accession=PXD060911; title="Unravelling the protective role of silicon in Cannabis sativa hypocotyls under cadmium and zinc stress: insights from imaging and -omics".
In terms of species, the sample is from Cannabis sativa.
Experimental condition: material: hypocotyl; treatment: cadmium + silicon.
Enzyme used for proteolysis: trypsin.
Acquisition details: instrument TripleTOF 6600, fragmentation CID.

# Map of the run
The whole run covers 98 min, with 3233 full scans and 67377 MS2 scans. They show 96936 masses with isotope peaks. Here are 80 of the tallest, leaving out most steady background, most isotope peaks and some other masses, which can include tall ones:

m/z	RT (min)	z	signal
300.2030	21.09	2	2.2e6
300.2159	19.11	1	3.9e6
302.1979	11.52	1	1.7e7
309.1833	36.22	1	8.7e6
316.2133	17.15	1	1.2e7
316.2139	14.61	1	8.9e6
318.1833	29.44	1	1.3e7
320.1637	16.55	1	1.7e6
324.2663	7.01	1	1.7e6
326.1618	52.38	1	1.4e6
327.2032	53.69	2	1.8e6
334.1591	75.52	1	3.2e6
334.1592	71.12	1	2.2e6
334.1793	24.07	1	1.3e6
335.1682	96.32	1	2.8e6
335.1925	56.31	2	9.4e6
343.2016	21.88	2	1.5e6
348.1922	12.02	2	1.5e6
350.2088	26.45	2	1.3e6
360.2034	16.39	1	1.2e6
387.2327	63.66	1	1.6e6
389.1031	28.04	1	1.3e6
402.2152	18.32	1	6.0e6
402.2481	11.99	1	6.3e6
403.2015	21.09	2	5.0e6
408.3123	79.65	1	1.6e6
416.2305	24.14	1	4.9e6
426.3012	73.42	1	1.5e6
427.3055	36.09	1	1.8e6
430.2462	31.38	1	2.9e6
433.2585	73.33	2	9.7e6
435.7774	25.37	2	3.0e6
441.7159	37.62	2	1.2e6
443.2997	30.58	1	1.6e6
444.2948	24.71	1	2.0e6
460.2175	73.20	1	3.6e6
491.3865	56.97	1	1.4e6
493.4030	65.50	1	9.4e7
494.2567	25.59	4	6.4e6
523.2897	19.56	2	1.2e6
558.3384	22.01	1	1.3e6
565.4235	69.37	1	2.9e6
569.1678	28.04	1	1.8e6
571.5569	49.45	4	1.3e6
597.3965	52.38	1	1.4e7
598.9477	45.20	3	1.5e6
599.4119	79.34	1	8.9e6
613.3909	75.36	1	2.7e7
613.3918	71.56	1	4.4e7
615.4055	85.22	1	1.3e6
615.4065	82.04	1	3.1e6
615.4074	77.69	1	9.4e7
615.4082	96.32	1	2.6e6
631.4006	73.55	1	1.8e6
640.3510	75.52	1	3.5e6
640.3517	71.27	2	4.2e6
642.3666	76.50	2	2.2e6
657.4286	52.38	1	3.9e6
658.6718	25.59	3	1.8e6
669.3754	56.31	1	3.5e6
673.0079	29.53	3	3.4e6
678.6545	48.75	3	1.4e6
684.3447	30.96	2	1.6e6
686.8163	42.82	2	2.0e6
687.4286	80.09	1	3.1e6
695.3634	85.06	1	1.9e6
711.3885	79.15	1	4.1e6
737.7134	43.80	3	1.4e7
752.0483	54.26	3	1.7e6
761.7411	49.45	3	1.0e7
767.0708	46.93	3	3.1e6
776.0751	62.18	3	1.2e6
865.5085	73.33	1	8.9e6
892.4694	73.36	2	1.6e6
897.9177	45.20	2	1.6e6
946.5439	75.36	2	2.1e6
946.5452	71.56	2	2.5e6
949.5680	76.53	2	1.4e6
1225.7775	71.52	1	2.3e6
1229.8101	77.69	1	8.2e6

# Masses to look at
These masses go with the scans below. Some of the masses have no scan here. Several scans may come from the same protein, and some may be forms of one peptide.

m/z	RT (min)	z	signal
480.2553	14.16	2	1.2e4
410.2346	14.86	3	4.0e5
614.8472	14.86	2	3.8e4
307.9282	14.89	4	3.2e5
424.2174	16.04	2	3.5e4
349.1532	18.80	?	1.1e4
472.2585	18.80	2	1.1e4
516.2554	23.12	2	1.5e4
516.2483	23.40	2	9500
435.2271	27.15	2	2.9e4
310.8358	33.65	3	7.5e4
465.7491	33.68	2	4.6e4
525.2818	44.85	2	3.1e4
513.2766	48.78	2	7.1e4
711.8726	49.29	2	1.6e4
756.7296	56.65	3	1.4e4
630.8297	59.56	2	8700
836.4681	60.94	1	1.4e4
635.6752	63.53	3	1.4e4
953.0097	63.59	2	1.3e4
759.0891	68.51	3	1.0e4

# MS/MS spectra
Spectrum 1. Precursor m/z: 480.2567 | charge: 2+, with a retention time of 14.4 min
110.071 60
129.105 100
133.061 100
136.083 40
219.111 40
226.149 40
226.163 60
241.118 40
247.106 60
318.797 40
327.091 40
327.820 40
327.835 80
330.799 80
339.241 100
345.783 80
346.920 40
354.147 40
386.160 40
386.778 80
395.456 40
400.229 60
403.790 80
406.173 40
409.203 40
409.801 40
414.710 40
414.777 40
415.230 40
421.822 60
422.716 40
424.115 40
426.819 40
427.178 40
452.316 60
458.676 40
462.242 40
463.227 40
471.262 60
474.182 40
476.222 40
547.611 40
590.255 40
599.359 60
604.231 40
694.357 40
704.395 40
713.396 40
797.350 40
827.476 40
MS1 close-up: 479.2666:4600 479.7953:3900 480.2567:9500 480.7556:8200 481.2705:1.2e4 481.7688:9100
Shortlist:
1. KPLLM[Oxidation]NNN (99%)
What each peak is:
m/z 133.06: y1
m/z 247.11: y2
m/z 339.24: b3
m/z 452.32: b4
m/z 599.36: b5
m/z 604.23: y5-NH3
m/z 713.40: b6

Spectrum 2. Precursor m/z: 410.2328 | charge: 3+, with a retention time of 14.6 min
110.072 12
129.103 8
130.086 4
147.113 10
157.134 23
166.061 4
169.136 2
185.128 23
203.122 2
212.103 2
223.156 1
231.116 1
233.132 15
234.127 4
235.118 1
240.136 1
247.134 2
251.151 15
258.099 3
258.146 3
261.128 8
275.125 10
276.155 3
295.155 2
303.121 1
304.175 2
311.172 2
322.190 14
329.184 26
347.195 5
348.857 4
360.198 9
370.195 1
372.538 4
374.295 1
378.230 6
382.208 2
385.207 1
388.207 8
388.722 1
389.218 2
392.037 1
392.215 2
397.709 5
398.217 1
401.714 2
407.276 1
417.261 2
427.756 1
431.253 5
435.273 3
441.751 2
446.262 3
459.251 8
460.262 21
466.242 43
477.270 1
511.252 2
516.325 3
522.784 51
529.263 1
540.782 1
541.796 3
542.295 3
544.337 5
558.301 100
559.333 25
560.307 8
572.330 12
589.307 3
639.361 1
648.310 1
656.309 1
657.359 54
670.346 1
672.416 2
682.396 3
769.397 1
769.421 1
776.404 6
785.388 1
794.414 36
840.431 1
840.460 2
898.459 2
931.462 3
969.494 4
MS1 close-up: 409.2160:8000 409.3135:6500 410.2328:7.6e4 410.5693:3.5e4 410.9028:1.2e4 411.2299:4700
Shortlist:
1. LAEEAALALAEK (95%)
What each peak is:
m/z 129.10: y1-H2O
m/z 130.09: y1-NH3
m/z 147.11: y1
m/z 157.13: a2
m/z 185.13: b2
m/z 258.15: y2-H2O
m/z 276.16: y2
m/z 329.18: y3-H2O
m/z 347.20: y3
m/z 348.86: y10 3+
m/z 372.54: y11 3+
m/z 385.21: EAAL internal
m/z 522.78: y10 2+
m/z 558.30: y11 2+
m/z 769.42: b8

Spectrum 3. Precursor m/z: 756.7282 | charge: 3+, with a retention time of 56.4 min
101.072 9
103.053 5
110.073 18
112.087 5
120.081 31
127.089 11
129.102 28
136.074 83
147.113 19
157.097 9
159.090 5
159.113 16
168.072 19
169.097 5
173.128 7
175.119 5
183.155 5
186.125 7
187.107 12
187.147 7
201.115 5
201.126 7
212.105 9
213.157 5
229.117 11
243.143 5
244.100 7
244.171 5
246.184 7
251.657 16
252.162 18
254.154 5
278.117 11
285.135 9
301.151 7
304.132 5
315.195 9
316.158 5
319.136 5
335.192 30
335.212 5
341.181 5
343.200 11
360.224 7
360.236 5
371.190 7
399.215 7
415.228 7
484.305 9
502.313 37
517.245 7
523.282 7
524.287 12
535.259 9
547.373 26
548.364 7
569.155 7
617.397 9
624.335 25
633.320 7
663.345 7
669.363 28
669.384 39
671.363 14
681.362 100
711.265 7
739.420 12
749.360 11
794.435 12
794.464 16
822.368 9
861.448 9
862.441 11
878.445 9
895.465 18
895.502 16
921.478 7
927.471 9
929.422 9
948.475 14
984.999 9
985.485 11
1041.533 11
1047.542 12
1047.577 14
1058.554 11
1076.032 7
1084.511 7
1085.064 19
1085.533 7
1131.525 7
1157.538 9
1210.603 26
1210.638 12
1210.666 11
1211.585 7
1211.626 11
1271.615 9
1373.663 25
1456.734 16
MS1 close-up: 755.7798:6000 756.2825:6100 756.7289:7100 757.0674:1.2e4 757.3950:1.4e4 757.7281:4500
Shortlist:
1. VSLDLTRFDYYTIGTYNVK (99%)
What each peak is:
m/z 112.09: immonium R-NH3
m/z 120.08: immonium F
m/z 129.10: y1-H2O
m/z 136.07: immonium Y
m/z 147.11: y1
m/z 159.11: a2
m/z 169.10: b2-H2O
m/z 173.13: SL-CO internal
m/z 187.11: b2
m/z 201.13: SL internal
m/z 229.12: LD internal
m/z 246.18: y2
m/z 341.18: y6 2+
m/z 343.20: y3-NH3
m/z 360.22: y3
m/z 523.28: y4
m/z 524.29: b9 2+
m/z 624.34: y5
m/z 663.35: y6-H2O
m/z 681.36: y6
m/z 794.44: y7
m/z 878.45: y8-NH3
m/z 895.50: y8
m/z 927.47: y15 2+
m/z 985.00: y16 2+
m/z 1041.53: y17 2+
m/z 1047.54: b9
m/z 1058.55: y9
m/z 1076.03: y18-H2O 2+
m/z 1085.06: y18 2+
m/z 1210.60: b10
m/z 1373.66: b11
m/z 1456.73: b12-H2O

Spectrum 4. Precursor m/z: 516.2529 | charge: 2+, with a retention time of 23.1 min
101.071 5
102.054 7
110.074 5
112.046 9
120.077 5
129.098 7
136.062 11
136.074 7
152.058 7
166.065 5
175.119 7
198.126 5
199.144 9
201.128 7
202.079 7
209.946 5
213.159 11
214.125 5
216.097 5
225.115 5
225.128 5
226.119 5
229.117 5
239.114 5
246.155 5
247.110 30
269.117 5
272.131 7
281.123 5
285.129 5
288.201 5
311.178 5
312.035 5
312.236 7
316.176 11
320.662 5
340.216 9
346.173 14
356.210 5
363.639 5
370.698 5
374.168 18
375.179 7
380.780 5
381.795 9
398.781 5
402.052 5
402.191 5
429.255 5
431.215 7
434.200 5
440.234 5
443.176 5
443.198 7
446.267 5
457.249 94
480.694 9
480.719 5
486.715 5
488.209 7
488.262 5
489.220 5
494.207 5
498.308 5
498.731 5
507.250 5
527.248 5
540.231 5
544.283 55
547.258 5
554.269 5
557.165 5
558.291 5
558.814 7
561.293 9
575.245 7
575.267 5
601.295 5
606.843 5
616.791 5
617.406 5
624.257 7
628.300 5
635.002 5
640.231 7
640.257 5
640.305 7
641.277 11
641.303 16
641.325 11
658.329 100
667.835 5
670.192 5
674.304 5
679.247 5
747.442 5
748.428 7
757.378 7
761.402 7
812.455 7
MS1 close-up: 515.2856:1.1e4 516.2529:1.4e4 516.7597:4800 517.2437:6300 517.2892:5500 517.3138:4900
Shortlist:
1. [Gln->pyro-Glu]-QYVNSPNAR (90%)
What each peak is:
m/z 101.07: immonium Q
m/z 136.07: immonium Y
m/z 175.12: y1
m/z 202.08: NS internal
m/z 246.16: y2
m/z 247.11: a2
m/z 320.66: y6-H2O 2+
m/z 346.17: a3
m/z 374.17: b3
m/z 457.25: y4
m/z 488.21: b4
m/z 507.25: prec-H2O 2+
m/z 527.25: y5-NH3
m/z 544.28: y5
m/z 575.25: b5
m/z 640.31: y6-H2O
m/z 641.30: y6-NH3
m/z 658.33: y6

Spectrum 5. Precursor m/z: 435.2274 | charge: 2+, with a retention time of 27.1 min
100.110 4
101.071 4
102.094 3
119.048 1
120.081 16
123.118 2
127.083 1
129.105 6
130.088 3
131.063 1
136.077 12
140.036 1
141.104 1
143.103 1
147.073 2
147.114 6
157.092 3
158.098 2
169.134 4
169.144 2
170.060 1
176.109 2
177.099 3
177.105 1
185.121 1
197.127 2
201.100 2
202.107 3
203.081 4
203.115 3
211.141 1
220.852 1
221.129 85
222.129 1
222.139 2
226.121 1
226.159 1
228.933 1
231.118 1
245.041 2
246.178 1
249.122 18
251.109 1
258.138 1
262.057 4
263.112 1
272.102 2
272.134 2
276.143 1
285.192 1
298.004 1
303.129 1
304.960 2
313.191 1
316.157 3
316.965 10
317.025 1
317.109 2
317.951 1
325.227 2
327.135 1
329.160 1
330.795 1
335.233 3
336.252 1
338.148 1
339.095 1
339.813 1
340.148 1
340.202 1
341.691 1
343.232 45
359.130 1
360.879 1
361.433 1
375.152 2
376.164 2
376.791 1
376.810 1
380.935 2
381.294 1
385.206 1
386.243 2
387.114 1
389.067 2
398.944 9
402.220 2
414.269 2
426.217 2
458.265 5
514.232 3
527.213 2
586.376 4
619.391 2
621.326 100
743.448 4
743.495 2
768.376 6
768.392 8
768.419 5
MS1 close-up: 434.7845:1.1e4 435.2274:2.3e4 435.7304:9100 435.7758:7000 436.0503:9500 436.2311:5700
Shortlist:
1. TFYDPVK (90%)
What each peak is:
m/z 120.08: immonium F
m/z 130.09: y1-NH3
m/z 136.08: immonium Y
m/z 147.11: y1
m/z 169.13: PV-CO internal
m/z 197.13: PV internal
m/z 221.13: a2
m/z 222.13: a2 13C
m/z 246.18: y2
m/z 249.12: b2
m/z 343.23: y3
m/z 426.22: prec-H2O 2+
m/z 458.27: y4
m/z 527.21: b4
m/z 621.33: y5
m/z 768.39: y6

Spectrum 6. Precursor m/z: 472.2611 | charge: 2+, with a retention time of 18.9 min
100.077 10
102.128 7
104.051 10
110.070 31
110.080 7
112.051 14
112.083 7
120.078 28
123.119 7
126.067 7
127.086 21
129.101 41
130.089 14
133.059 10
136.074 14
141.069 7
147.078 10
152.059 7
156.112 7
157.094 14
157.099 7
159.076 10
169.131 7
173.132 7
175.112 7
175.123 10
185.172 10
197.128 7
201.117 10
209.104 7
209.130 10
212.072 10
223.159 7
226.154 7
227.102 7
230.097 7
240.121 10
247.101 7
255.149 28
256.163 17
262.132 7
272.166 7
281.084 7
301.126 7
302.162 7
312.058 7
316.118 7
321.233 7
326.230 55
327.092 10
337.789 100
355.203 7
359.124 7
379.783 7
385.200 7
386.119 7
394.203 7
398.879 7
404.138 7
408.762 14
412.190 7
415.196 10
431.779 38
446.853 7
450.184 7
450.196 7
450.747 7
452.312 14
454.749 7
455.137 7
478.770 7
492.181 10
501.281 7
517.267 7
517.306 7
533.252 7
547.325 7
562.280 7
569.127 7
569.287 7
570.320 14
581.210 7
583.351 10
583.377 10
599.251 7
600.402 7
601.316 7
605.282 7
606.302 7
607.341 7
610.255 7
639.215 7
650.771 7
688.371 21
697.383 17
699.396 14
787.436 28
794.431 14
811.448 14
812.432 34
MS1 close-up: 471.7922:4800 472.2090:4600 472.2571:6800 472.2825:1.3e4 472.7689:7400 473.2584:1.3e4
Against scan 1, this peptide measures about 15.99 Da lighter. Shared peaks include that scan's b4, y1 and y2.
Shortlist:
1. KPLLMNNN (90%)
What each peak is:
m/z 104.05: immonium M
m/z 133.06: y1
m/z 209.13: b2-NH3
m/z 226.15: b2
m/z 247.10: y2
m/z 321.23: b3-H2O
m/z 452.31: b4
m/z 492.18: y4
m/z 583.35: b5
m/z 605.28: y5
m/z 794.43: b7-NH3
m/z 811.45: b7

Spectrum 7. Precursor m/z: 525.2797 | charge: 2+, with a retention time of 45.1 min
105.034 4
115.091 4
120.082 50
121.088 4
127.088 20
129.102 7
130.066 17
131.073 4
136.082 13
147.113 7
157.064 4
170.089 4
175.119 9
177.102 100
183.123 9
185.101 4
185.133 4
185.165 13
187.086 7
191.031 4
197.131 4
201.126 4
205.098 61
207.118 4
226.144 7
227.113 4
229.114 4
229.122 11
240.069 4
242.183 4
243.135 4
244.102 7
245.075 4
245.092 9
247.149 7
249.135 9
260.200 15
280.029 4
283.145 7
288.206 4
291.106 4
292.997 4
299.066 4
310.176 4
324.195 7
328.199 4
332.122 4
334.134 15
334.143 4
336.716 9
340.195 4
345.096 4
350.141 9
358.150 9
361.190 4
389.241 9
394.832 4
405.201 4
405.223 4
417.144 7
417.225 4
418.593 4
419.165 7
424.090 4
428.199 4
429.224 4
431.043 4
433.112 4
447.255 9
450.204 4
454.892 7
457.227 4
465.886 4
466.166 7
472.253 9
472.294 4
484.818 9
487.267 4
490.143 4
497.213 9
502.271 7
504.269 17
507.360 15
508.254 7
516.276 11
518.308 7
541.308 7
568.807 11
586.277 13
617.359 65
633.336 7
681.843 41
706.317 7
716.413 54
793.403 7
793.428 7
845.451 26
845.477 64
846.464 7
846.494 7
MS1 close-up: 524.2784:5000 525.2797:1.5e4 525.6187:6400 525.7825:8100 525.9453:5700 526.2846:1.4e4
Shortlist:
1. GFEVLDEIK (65%)
2. GFEVIDEIK (30%)
I/L variants: identical fragment masses.
What each peak is (first sequence):
m/z 120.08: immonium F
m/z 129.10: y1-H2O
m/z 147.11: y1
m/z 177.10: a2
m/z 187.09: b2-H2O
m/z 205.10: b2
m/z 260.20: y2
m/z 334.14: b3
m/z 389.24: y3
m/z 504.27: y4
m/z 516.28: prec-H2O 2+
m/z 617.36: y5
m/z 716.41: y6
m/z 845.45: y7

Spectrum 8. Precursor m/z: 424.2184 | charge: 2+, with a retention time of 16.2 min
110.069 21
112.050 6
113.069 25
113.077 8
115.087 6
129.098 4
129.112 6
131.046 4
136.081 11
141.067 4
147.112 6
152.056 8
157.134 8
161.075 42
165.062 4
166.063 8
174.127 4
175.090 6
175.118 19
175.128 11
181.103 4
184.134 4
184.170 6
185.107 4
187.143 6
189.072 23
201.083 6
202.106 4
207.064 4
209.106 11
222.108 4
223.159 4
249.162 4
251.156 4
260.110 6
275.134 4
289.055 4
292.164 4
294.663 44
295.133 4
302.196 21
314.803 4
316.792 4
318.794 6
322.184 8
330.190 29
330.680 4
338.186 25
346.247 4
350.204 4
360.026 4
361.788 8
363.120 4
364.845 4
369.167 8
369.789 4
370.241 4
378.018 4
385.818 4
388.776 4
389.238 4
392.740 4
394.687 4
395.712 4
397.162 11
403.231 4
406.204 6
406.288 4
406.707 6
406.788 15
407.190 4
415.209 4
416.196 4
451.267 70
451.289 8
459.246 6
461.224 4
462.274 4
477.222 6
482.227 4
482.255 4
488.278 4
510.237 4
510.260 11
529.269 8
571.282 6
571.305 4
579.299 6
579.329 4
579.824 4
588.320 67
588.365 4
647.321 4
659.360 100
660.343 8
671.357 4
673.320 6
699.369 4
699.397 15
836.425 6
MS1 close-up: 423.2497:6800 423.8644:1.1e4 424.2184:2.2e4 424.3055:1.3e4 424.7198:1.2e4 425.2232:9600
Shortlist:
1. GMAHLYR (98%)
What each peak is:
m/z 110.07: immonium H
m/z 161.08: a2
m/z 175.12: y1
m/z 189.07: b2
m/z 209.11: AH internal
m/z 260.11: b3
m/z 294.66: y4 2+
m/z 330.19: y5 2+
m/z 338.19: y2
m/z 395.71: y6 2+
m/z 397.16: b4
m/z 415.21: prec-H2O 2+
m/z 451.27: y3
m/z 482.26: a5
m/z 510.26: b5
m/z 571.31: y4-NH3
m/z 588.32: y4
m/z 659.36: y5
m/z 673.32: b6

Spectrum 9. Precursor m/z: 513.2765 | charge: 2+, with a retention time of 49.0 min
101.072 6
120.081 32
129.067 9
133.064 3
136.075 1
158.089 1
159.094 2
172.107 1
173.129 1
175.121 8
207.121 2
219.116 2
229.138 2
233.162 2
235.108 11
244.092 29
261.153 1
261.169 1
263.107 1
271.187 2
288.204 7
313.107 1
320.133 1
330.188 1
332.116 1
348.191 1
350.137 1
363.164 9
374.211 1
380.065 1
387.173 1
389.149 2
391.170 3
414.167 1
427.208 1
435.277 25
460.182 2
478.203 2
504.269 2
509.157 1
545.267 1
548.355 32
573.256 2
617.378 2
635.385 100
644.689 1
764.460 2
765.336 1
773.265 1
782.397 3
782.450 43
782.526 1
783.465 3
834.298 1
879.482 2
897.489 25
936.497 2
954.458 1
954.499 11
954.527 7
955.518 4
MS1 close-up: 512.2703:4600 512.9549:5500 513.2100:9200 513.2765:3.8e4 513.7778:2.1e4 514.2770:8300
Shortlist:
1. AGDFSLFIR (99%)
What each peak is:
m/z 101.07: a2
m/z 120.08: immonium F
m/z 129.07: b2
m/z 175.12: y1
m/z 235.11: FS internal
m/z 244.09: b3
m/z 288.20: y2
m/z 348.19: FSL internal
m/z 350.14: DFS internal
m/z 435.28: y3
m/z 460.18: b5-H2O
m/z 504.27: prec-H2O 2+
m/z 548.36: y4
m/z 573.26: b6-H2O
m/z 617.38: y5-H2O
m/z 635.39: y5
m/z 764.46: y6-H2O
m/z 782.45: y6
m/z 879.48: y7-H2O
m/z 897.49: y7
m/z 936.50: y8-H2O
m/z 954.50: y8

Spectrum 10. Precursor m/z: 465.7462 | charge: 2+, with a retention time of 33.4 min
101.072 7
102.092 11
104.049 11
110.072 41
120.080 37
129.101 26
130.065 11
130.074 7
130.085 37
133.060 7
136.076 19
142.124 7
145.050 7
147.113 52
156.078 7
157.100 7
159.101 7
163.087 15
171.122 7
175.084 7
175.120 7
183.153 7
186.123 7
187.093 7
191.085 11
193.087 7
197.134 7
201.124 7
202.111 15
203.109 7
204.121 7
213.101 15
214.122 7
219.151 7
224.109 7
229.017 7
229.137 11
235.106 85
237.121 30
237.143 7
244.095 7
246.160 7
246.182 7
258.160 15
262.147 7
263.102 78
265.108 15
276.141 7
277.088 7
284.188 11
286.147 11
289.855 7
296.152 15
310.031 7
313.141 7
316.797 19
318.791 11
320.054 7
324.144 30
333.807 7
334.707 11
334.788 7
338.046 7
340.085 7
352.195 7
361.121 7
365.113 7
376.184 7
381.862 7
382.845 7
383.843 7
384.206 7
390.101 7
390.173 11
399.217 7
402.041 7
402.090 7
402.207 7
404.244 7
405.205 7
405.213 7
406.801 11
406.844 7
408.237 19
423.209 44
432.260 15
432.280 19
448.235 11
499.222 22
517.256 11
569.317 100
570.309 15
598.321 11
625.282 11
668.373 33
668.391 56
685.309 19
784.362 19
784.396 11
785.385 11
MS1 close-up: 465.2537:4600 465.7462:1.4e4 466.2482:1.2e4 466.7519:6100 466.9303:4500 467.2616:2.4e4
Shortlist:
1. DFVHWVK (99%)
What each peak is:
m/z 110.07: immonium H
m/z 120.08: immonium F
m/z 129.10: y1-H2O
m/z 130.09: y1-NH3
m/z 147.11: y1
m/z 235.11: a2
m/z 246.18: y2
m/z 263.10: b2
m/z 408.24: y6 2+
m/z 432.26: y3
m/z 499.22: b4
m/z 569.32: y4
m/z 668.39: y5
m/z 685.31: b5
m/z 784.36: b6

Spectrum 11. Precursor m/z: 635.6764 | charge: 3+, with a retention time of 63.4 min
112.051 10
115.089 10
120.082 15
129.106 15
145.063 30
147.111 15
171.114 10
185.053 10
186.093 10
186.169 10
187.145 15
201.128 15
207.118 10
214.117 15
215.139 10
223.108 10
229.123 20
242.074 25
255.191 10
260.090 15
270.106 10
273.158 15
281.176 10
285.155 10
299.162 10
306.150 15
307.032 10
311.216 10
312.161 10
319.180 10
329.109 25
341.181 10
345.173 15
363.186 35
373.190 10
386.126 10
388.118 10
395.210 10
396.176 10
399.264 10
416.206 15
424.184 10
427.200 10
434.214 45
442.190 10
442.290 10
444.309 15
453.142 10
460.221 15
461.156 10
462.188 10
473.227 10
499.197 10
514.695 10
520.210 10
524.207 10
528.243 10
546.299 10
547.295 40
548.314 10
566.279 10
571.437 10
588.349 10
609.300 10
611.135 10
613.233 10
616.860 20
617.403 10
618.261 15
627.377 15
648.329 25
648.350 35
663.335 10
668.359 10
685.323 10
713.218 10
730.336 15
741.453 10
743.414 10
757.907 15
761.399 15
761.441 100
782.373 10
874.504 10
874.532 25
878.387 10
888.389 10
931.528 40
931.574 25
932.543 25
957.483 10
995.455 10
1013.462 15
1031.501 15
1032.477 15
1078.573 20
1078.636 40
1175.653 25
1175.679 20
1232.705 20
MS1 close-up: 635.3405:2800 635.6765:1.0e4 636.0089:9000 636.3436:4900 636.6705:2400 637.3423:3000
Shortlist:
1. GSDISGGVGPFGLLTLASEK (99%)
What each peak is:
m/z 120.08: immonium F
m/z 145.06: b2
m/z 147.11: y1
m/z 214.12: GGV internal
m/z 242.07: b3-H2O
m/z 260.09: b3
m/z 345.17: y3-H2O
m/z 363.19: y3
m/z 399.26: LTLA internal
m/z 416.21: y4-H2O
m/z 442.19: b5-H2O
m/z 648.35: y6
m/z 730.34: b9
m/z 757.91: y16-H2O 2+
m/z 761.44: y7
m/z 874.53: y8
m/z 931.53: y9
m/z 1013.46: b12-H2O
m/z 1175.68: y11
m/z 1232.71: y12

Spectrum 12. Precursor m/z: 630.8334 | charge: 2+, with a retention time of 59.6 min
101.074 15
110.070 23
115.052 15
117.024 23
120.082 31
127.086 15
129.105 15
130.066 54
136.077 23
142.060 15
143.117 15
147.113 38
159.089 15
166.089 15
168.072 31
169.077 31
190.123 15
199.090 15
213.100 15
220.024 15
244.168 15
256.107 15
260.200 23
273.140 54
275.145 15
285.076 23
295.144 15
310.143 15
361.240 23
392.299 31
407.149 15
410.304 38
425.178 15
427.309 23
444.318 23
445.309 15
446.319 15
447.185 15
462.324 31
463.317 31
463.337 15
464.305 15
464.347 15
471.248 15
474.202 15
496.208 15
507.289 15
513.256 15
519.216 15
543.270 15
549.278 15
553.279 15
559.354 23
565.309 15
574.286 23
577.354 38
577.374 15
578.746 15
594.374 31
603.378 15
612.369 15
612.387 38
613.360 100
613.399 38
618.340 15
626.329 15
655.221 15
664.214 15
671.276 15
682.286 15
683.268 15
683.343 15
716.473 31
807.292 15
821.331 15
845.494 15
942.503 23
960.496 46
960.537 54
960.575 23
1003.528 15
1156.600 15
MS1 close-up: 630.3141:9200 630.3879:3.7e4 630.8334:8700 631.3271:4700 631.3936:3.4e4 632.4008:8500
Shortlist:
1. NWDEILETLK (90%)
What each peak is:
m/z 129.11: y1-H2O
m/z 147.11: y1
m/z 159.09: immonium W
m/z 260.20: y2
m/z 273.14: a2
m/z 361.24: y3
m/z 603.38: y5
m/z 716.47: y6
m/z 845.49: y7
m/z 942.50: y8-H2O
m/z 960.54: y8

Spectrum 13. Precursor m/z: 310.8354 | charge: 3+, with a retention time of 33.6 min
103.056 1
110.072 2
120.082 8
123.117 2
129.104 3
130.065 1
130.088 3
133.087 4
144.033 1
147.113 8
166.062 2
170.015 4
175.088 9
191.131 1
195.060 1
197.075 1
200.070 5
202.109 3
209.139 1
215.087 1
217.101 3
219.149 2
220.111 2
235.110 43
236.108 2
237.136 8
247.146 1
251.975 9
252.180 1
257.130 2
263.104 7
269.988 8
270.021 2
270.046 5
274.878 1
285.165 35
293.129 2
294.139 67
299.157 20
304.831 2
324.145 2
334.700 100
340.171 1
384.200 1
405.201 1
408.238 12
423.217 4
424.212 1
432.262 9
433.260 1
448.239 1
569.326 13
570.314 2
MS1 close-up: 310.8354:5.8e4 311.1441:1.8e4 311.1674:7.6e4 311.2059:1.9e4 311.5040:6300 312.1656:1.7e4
The same neutral mass as scan 10, at another charge and at about the same time. Shared peaks include that scan's b2, y1, y3, y4 and y6 2+.
Shortlist:
1. DFVHWVK (98%)
What each peak is:
m/z 110.07: immonium H
m/z 120.08: immonium F
m/z 129.10: y1-H2O
m/z 130.09: y1-NH3
m/z 147.11: y1
m/z 209.14: VH-CO internal
m/z 219.15: FV-CO internal
m/z 235.11: a2
m/z 237.14: VH internal
m/z 247.15: FV internal
m/z 263.10: b2
m/z 285.17: y4 2+
m/z 304.83: prec-H2O 3+
m/z 324.15: HW internal
m/z 334.70: y5 2+
m/z 408.24: y6 2+
m/z 423.22: VHW internal
m/z 432.26: y3
m/z 569.33: y4

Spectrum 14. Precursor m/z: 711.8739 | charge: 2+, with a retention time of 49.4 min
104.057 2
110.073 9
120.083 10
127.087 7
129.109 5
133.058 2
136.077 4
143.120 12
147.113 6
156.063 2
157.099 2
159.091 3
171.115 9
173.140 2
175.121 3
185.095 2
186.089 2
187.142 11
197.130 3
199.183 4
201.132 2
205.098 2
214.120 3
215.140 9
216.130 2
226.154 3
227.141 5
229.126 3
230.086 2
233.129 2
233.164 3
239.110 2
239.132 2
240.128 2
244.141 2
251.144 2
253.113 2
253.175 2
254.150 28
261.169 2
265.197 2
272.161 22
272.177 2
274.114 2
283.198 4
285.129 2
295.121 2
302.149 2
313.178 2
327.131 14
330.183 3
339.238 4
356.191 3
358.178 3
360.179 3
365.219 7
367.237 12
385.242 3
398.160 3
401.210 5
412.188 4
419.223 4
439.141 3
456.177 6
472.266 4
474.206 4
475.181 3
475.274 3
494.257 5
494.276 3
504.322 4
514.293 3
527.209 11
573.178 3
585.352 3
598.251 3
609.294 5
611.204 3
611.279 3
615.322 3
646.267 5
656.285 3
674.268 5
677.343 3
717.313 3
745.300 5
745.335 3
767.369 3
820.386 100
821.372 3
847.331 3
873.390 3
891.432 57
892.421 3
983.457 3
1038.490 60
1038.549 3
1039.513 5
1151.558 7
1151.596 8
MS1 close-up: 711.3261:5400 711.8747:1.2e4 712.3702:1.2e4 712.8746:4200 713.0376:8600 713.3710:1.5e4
Shortlist:
1. GLTLFAPNDEAFK (99%)
What each peak is:
m/z 120.08: immonium F
m/z 143.12: a2
m/z 147.11: y1
m/z 171.12: b2
m/z 197.13: LT-H2O internal
m/z 215.14: LT internal
m/z 254.15: b3-H2O
m/z 272.16: b3
m/z 327.13: PND internal
m/z 365.22: y3
m/z 367.24: b4-H2O
m/z 385.24: b4
m/z 494.26: y4
m/z 514.29: b5-H2O
m/z 527.21: PNDEA internal
m/z 609.29: y5
m/z 820.39: y7
m/z 891.43: y8
m/z 1038.49: y9
m/z 1151.56: y10

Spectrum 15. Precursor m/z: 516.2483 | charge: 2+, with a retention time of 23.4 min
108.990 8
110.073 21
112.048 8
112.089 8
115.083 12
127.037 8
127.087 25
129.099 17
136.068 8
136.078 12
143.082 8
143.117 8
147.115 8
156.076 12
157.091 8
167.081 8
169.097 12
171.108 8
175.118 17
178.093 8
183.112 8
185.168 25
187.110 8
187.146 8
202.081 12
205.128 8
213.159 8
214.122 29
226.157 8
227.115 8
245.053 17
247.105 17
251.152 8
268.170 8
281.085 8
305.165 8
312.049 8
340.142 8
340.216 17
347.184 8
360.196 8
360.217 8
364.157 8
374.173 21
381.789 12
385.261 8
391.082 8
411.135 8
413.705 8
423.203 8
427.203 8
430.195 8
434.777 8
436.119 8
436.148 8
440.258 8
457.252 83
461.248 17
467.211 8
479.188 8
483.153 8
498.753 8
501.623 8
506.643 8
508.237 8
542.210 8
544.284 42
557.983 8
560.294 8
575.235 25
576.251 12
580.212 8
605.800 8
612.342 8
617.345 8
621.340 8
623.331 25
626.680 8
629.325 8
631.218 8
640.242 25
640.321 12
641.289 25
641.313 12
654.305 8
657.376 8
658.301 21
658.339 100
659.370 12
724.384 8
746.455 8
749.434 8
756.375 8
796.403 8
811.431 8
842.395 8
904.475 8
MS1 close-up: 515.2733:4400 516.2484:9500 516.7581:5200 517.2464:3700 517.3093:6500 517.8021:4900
The same precursor as scan 4 and at about the same time. Recurring here: that scan's b3, b5, y1, y4, y5 and y6.
Shortlist:
1. [Gln->pyro-Glu]-QYVNSPNAR (90%)
What each peak is:
m/z 112.09: immonium R-NH3
m/z 136.08: immonium Y
m/z 175.12: y1
m/z 247.11: a2
m/z 360.20: y3
m/z 374.17: b3
m/z 457.25: y4
m/z 544.28: y5
m/z 575.24: b5
m/z 640.32: y6-H2O
m/z 641.29: y6-NH3
m/z 658.34: y6

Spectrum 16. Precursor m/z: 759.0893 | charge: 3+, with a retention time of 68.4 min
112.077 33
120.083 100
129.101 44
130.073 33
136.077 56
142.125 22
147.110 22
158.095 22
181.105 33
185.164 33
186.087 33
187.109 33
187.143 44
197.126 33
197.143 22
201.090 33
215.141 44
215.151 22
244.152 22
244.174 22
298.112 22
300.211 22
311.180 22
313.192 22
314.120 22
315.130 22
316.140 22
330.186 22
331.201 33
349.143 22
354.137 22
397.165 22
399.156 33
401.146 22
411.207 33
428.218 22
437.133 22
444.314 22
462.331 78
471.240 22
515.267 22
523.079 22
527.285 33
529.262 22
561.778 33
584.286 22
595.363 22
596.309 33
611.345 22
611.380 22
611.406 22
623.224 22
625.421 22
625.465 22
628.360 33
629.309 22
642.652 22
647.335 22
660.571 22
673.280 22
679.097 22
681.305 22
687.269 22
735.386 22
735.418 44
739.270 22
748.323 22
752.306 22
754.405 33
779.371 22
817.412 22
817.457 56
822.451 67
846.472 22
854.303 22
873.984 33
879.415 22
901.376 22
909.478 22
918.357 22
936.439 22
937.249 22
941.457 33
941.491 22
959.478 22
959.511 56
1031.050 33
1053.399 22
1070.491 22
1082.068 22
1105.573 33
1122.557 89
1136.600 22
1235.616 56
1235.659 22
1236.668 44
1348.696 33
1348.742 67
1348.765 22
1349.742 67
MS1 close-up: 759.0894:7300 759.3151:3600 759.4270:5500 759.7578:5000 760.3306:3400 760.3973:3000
Shortlist:
1. LTNAELVSVLLYHSLAGYSPK (99%)
What each peak is:
m/z 129.10: y1-H2O
m/z 136.08: immonium Y
m/z 147.11: y1
m/z 187.14: a2
m/z 197.13: b2-H2O
m/z 215.14: b2
m/z 313.19: y3-H2O
m/z 315.13: NAE internal
m/z 331.20: y3
m/z 471.24: y9-H2O 2+
m/z 529.26: b5
m/z 561.78: y10 2+
m/z 817.46: y15 2+
m/z 822.45: y8
m/z 873.98: y16 2+
m/z 941.49: y9-H2O
m/z 959.48: y9
m/z 1031.05: y19 2+
m/z 1122.56: y10
m/z 1235.66: y11
m/z 1348.74: y12
m/z 1349.74: y12 13C

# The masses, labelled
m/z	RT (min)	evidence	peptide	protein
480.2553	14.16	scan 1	KPLLM[Oxidation]NNN	Beta-fructofuranosidase (A0A803QKE4)
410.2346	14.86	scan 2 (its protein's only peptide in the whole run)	LAEEAALALAEK	RING-type E3 ubiquitin transferase (A0A7J6ID04) (rests on one peptide)
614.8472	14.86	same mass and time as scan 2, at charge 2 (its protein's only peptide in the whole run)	LAEEAALALAEK	RING-type E3 ubiquitin transferase (A0A7J6ID04) (rests on one peptide)
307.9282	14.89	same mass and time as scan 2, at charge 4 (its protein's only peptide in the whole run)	LAEEAALALAEK	RING-type E3 ubiquitin transferase (A0A7J6ID04) (rests on one peptide)
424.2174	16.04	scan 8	GMAHLYR	Beta-fructofuranosidase (A0A803QKE4)
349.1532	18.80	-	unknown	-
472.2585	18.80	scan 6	KPLLMNNN	Beta-fructofuranosidase (A0A803QKE4)
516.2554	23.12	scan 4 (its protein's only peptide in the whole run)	[Gln->pyro-Glu]-QYVNSPNAR	Bifunctional inhibitor/plant lipid transfer protein/seed storage helical domain-containing protein (A0A803R7Q5) (rests on one peptide)
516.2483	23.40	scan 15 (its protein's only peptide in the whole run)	[Gln->pyro-Glu]-QYVNSPNAR	Bifunctional inhibitor/plant lipid transfer protein/seed storage helical domain-containing protein (A0A803R7Q5) (rests on one peptide)
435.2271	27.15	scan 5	TFYDPVK	Beta-fructofuranosidase (A0A803QKE4)
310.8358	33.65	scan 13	DFVHWVK	Beta-fructofuranosidase (A0A803QKE4)
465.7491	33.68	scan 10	DFVHWVK	Beta-fructofuranosidase (A0A803QKE4)
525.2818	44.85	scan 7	GFEVLDEIK (I or L uncertain)	Peroxidase (A0A803PFH0)
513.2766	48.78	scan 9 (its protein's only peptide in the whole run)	AGDFSLFIR	FAS1 domain-containing protein (A0A7J6E8B2) (rests on one peptide)
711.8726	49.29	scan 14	GLTLFAPNDEAFK	FAS1 domain-containing protein (A0A7J6GUS6)
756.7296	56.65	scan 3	VSLDLTRFDYYTIGTYNVK	Beta-fructofuranosidase (A0A803QKE4)
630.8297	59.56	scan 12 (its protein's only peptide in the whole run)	NWDEILETLK	ferredoxin--NADP(+) reductase (A0A7J6FNL1) (rests on one peptide)
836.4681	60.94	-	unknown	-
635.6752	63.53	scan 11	GSDISGGVGPFGLLTLASEK	Beta-fructofuranosidase (A0A803QKE4)
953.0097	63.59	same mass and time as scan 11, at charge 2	GSDISGGVGPFGLLTLASEK	Beta-fructofuranosidase (A0A803QKE4)
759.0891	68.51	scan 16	LTNAELVSVLLYHSLAGYSPK	FAS1 domain-containing protein (A0A7J6GUS6)

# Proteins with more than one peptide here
- Scans 1, 3, 5, 6, 8, 10, 11 and 13: 6 peptides of Beta-fructofuranosidase (LOC115699684, A0A803QKE4). These scans cover residues 213-219, 222-228, 274-292, 321-327, 441-460 and 574-581 of its 581 residues.
- Scans 14 and 16: 2 peptides of FAS1 domain-containing protein (F8388_006516, A0A7J6GUS6). These scans cover residues 245-257 and 267-287 of its 520 residues.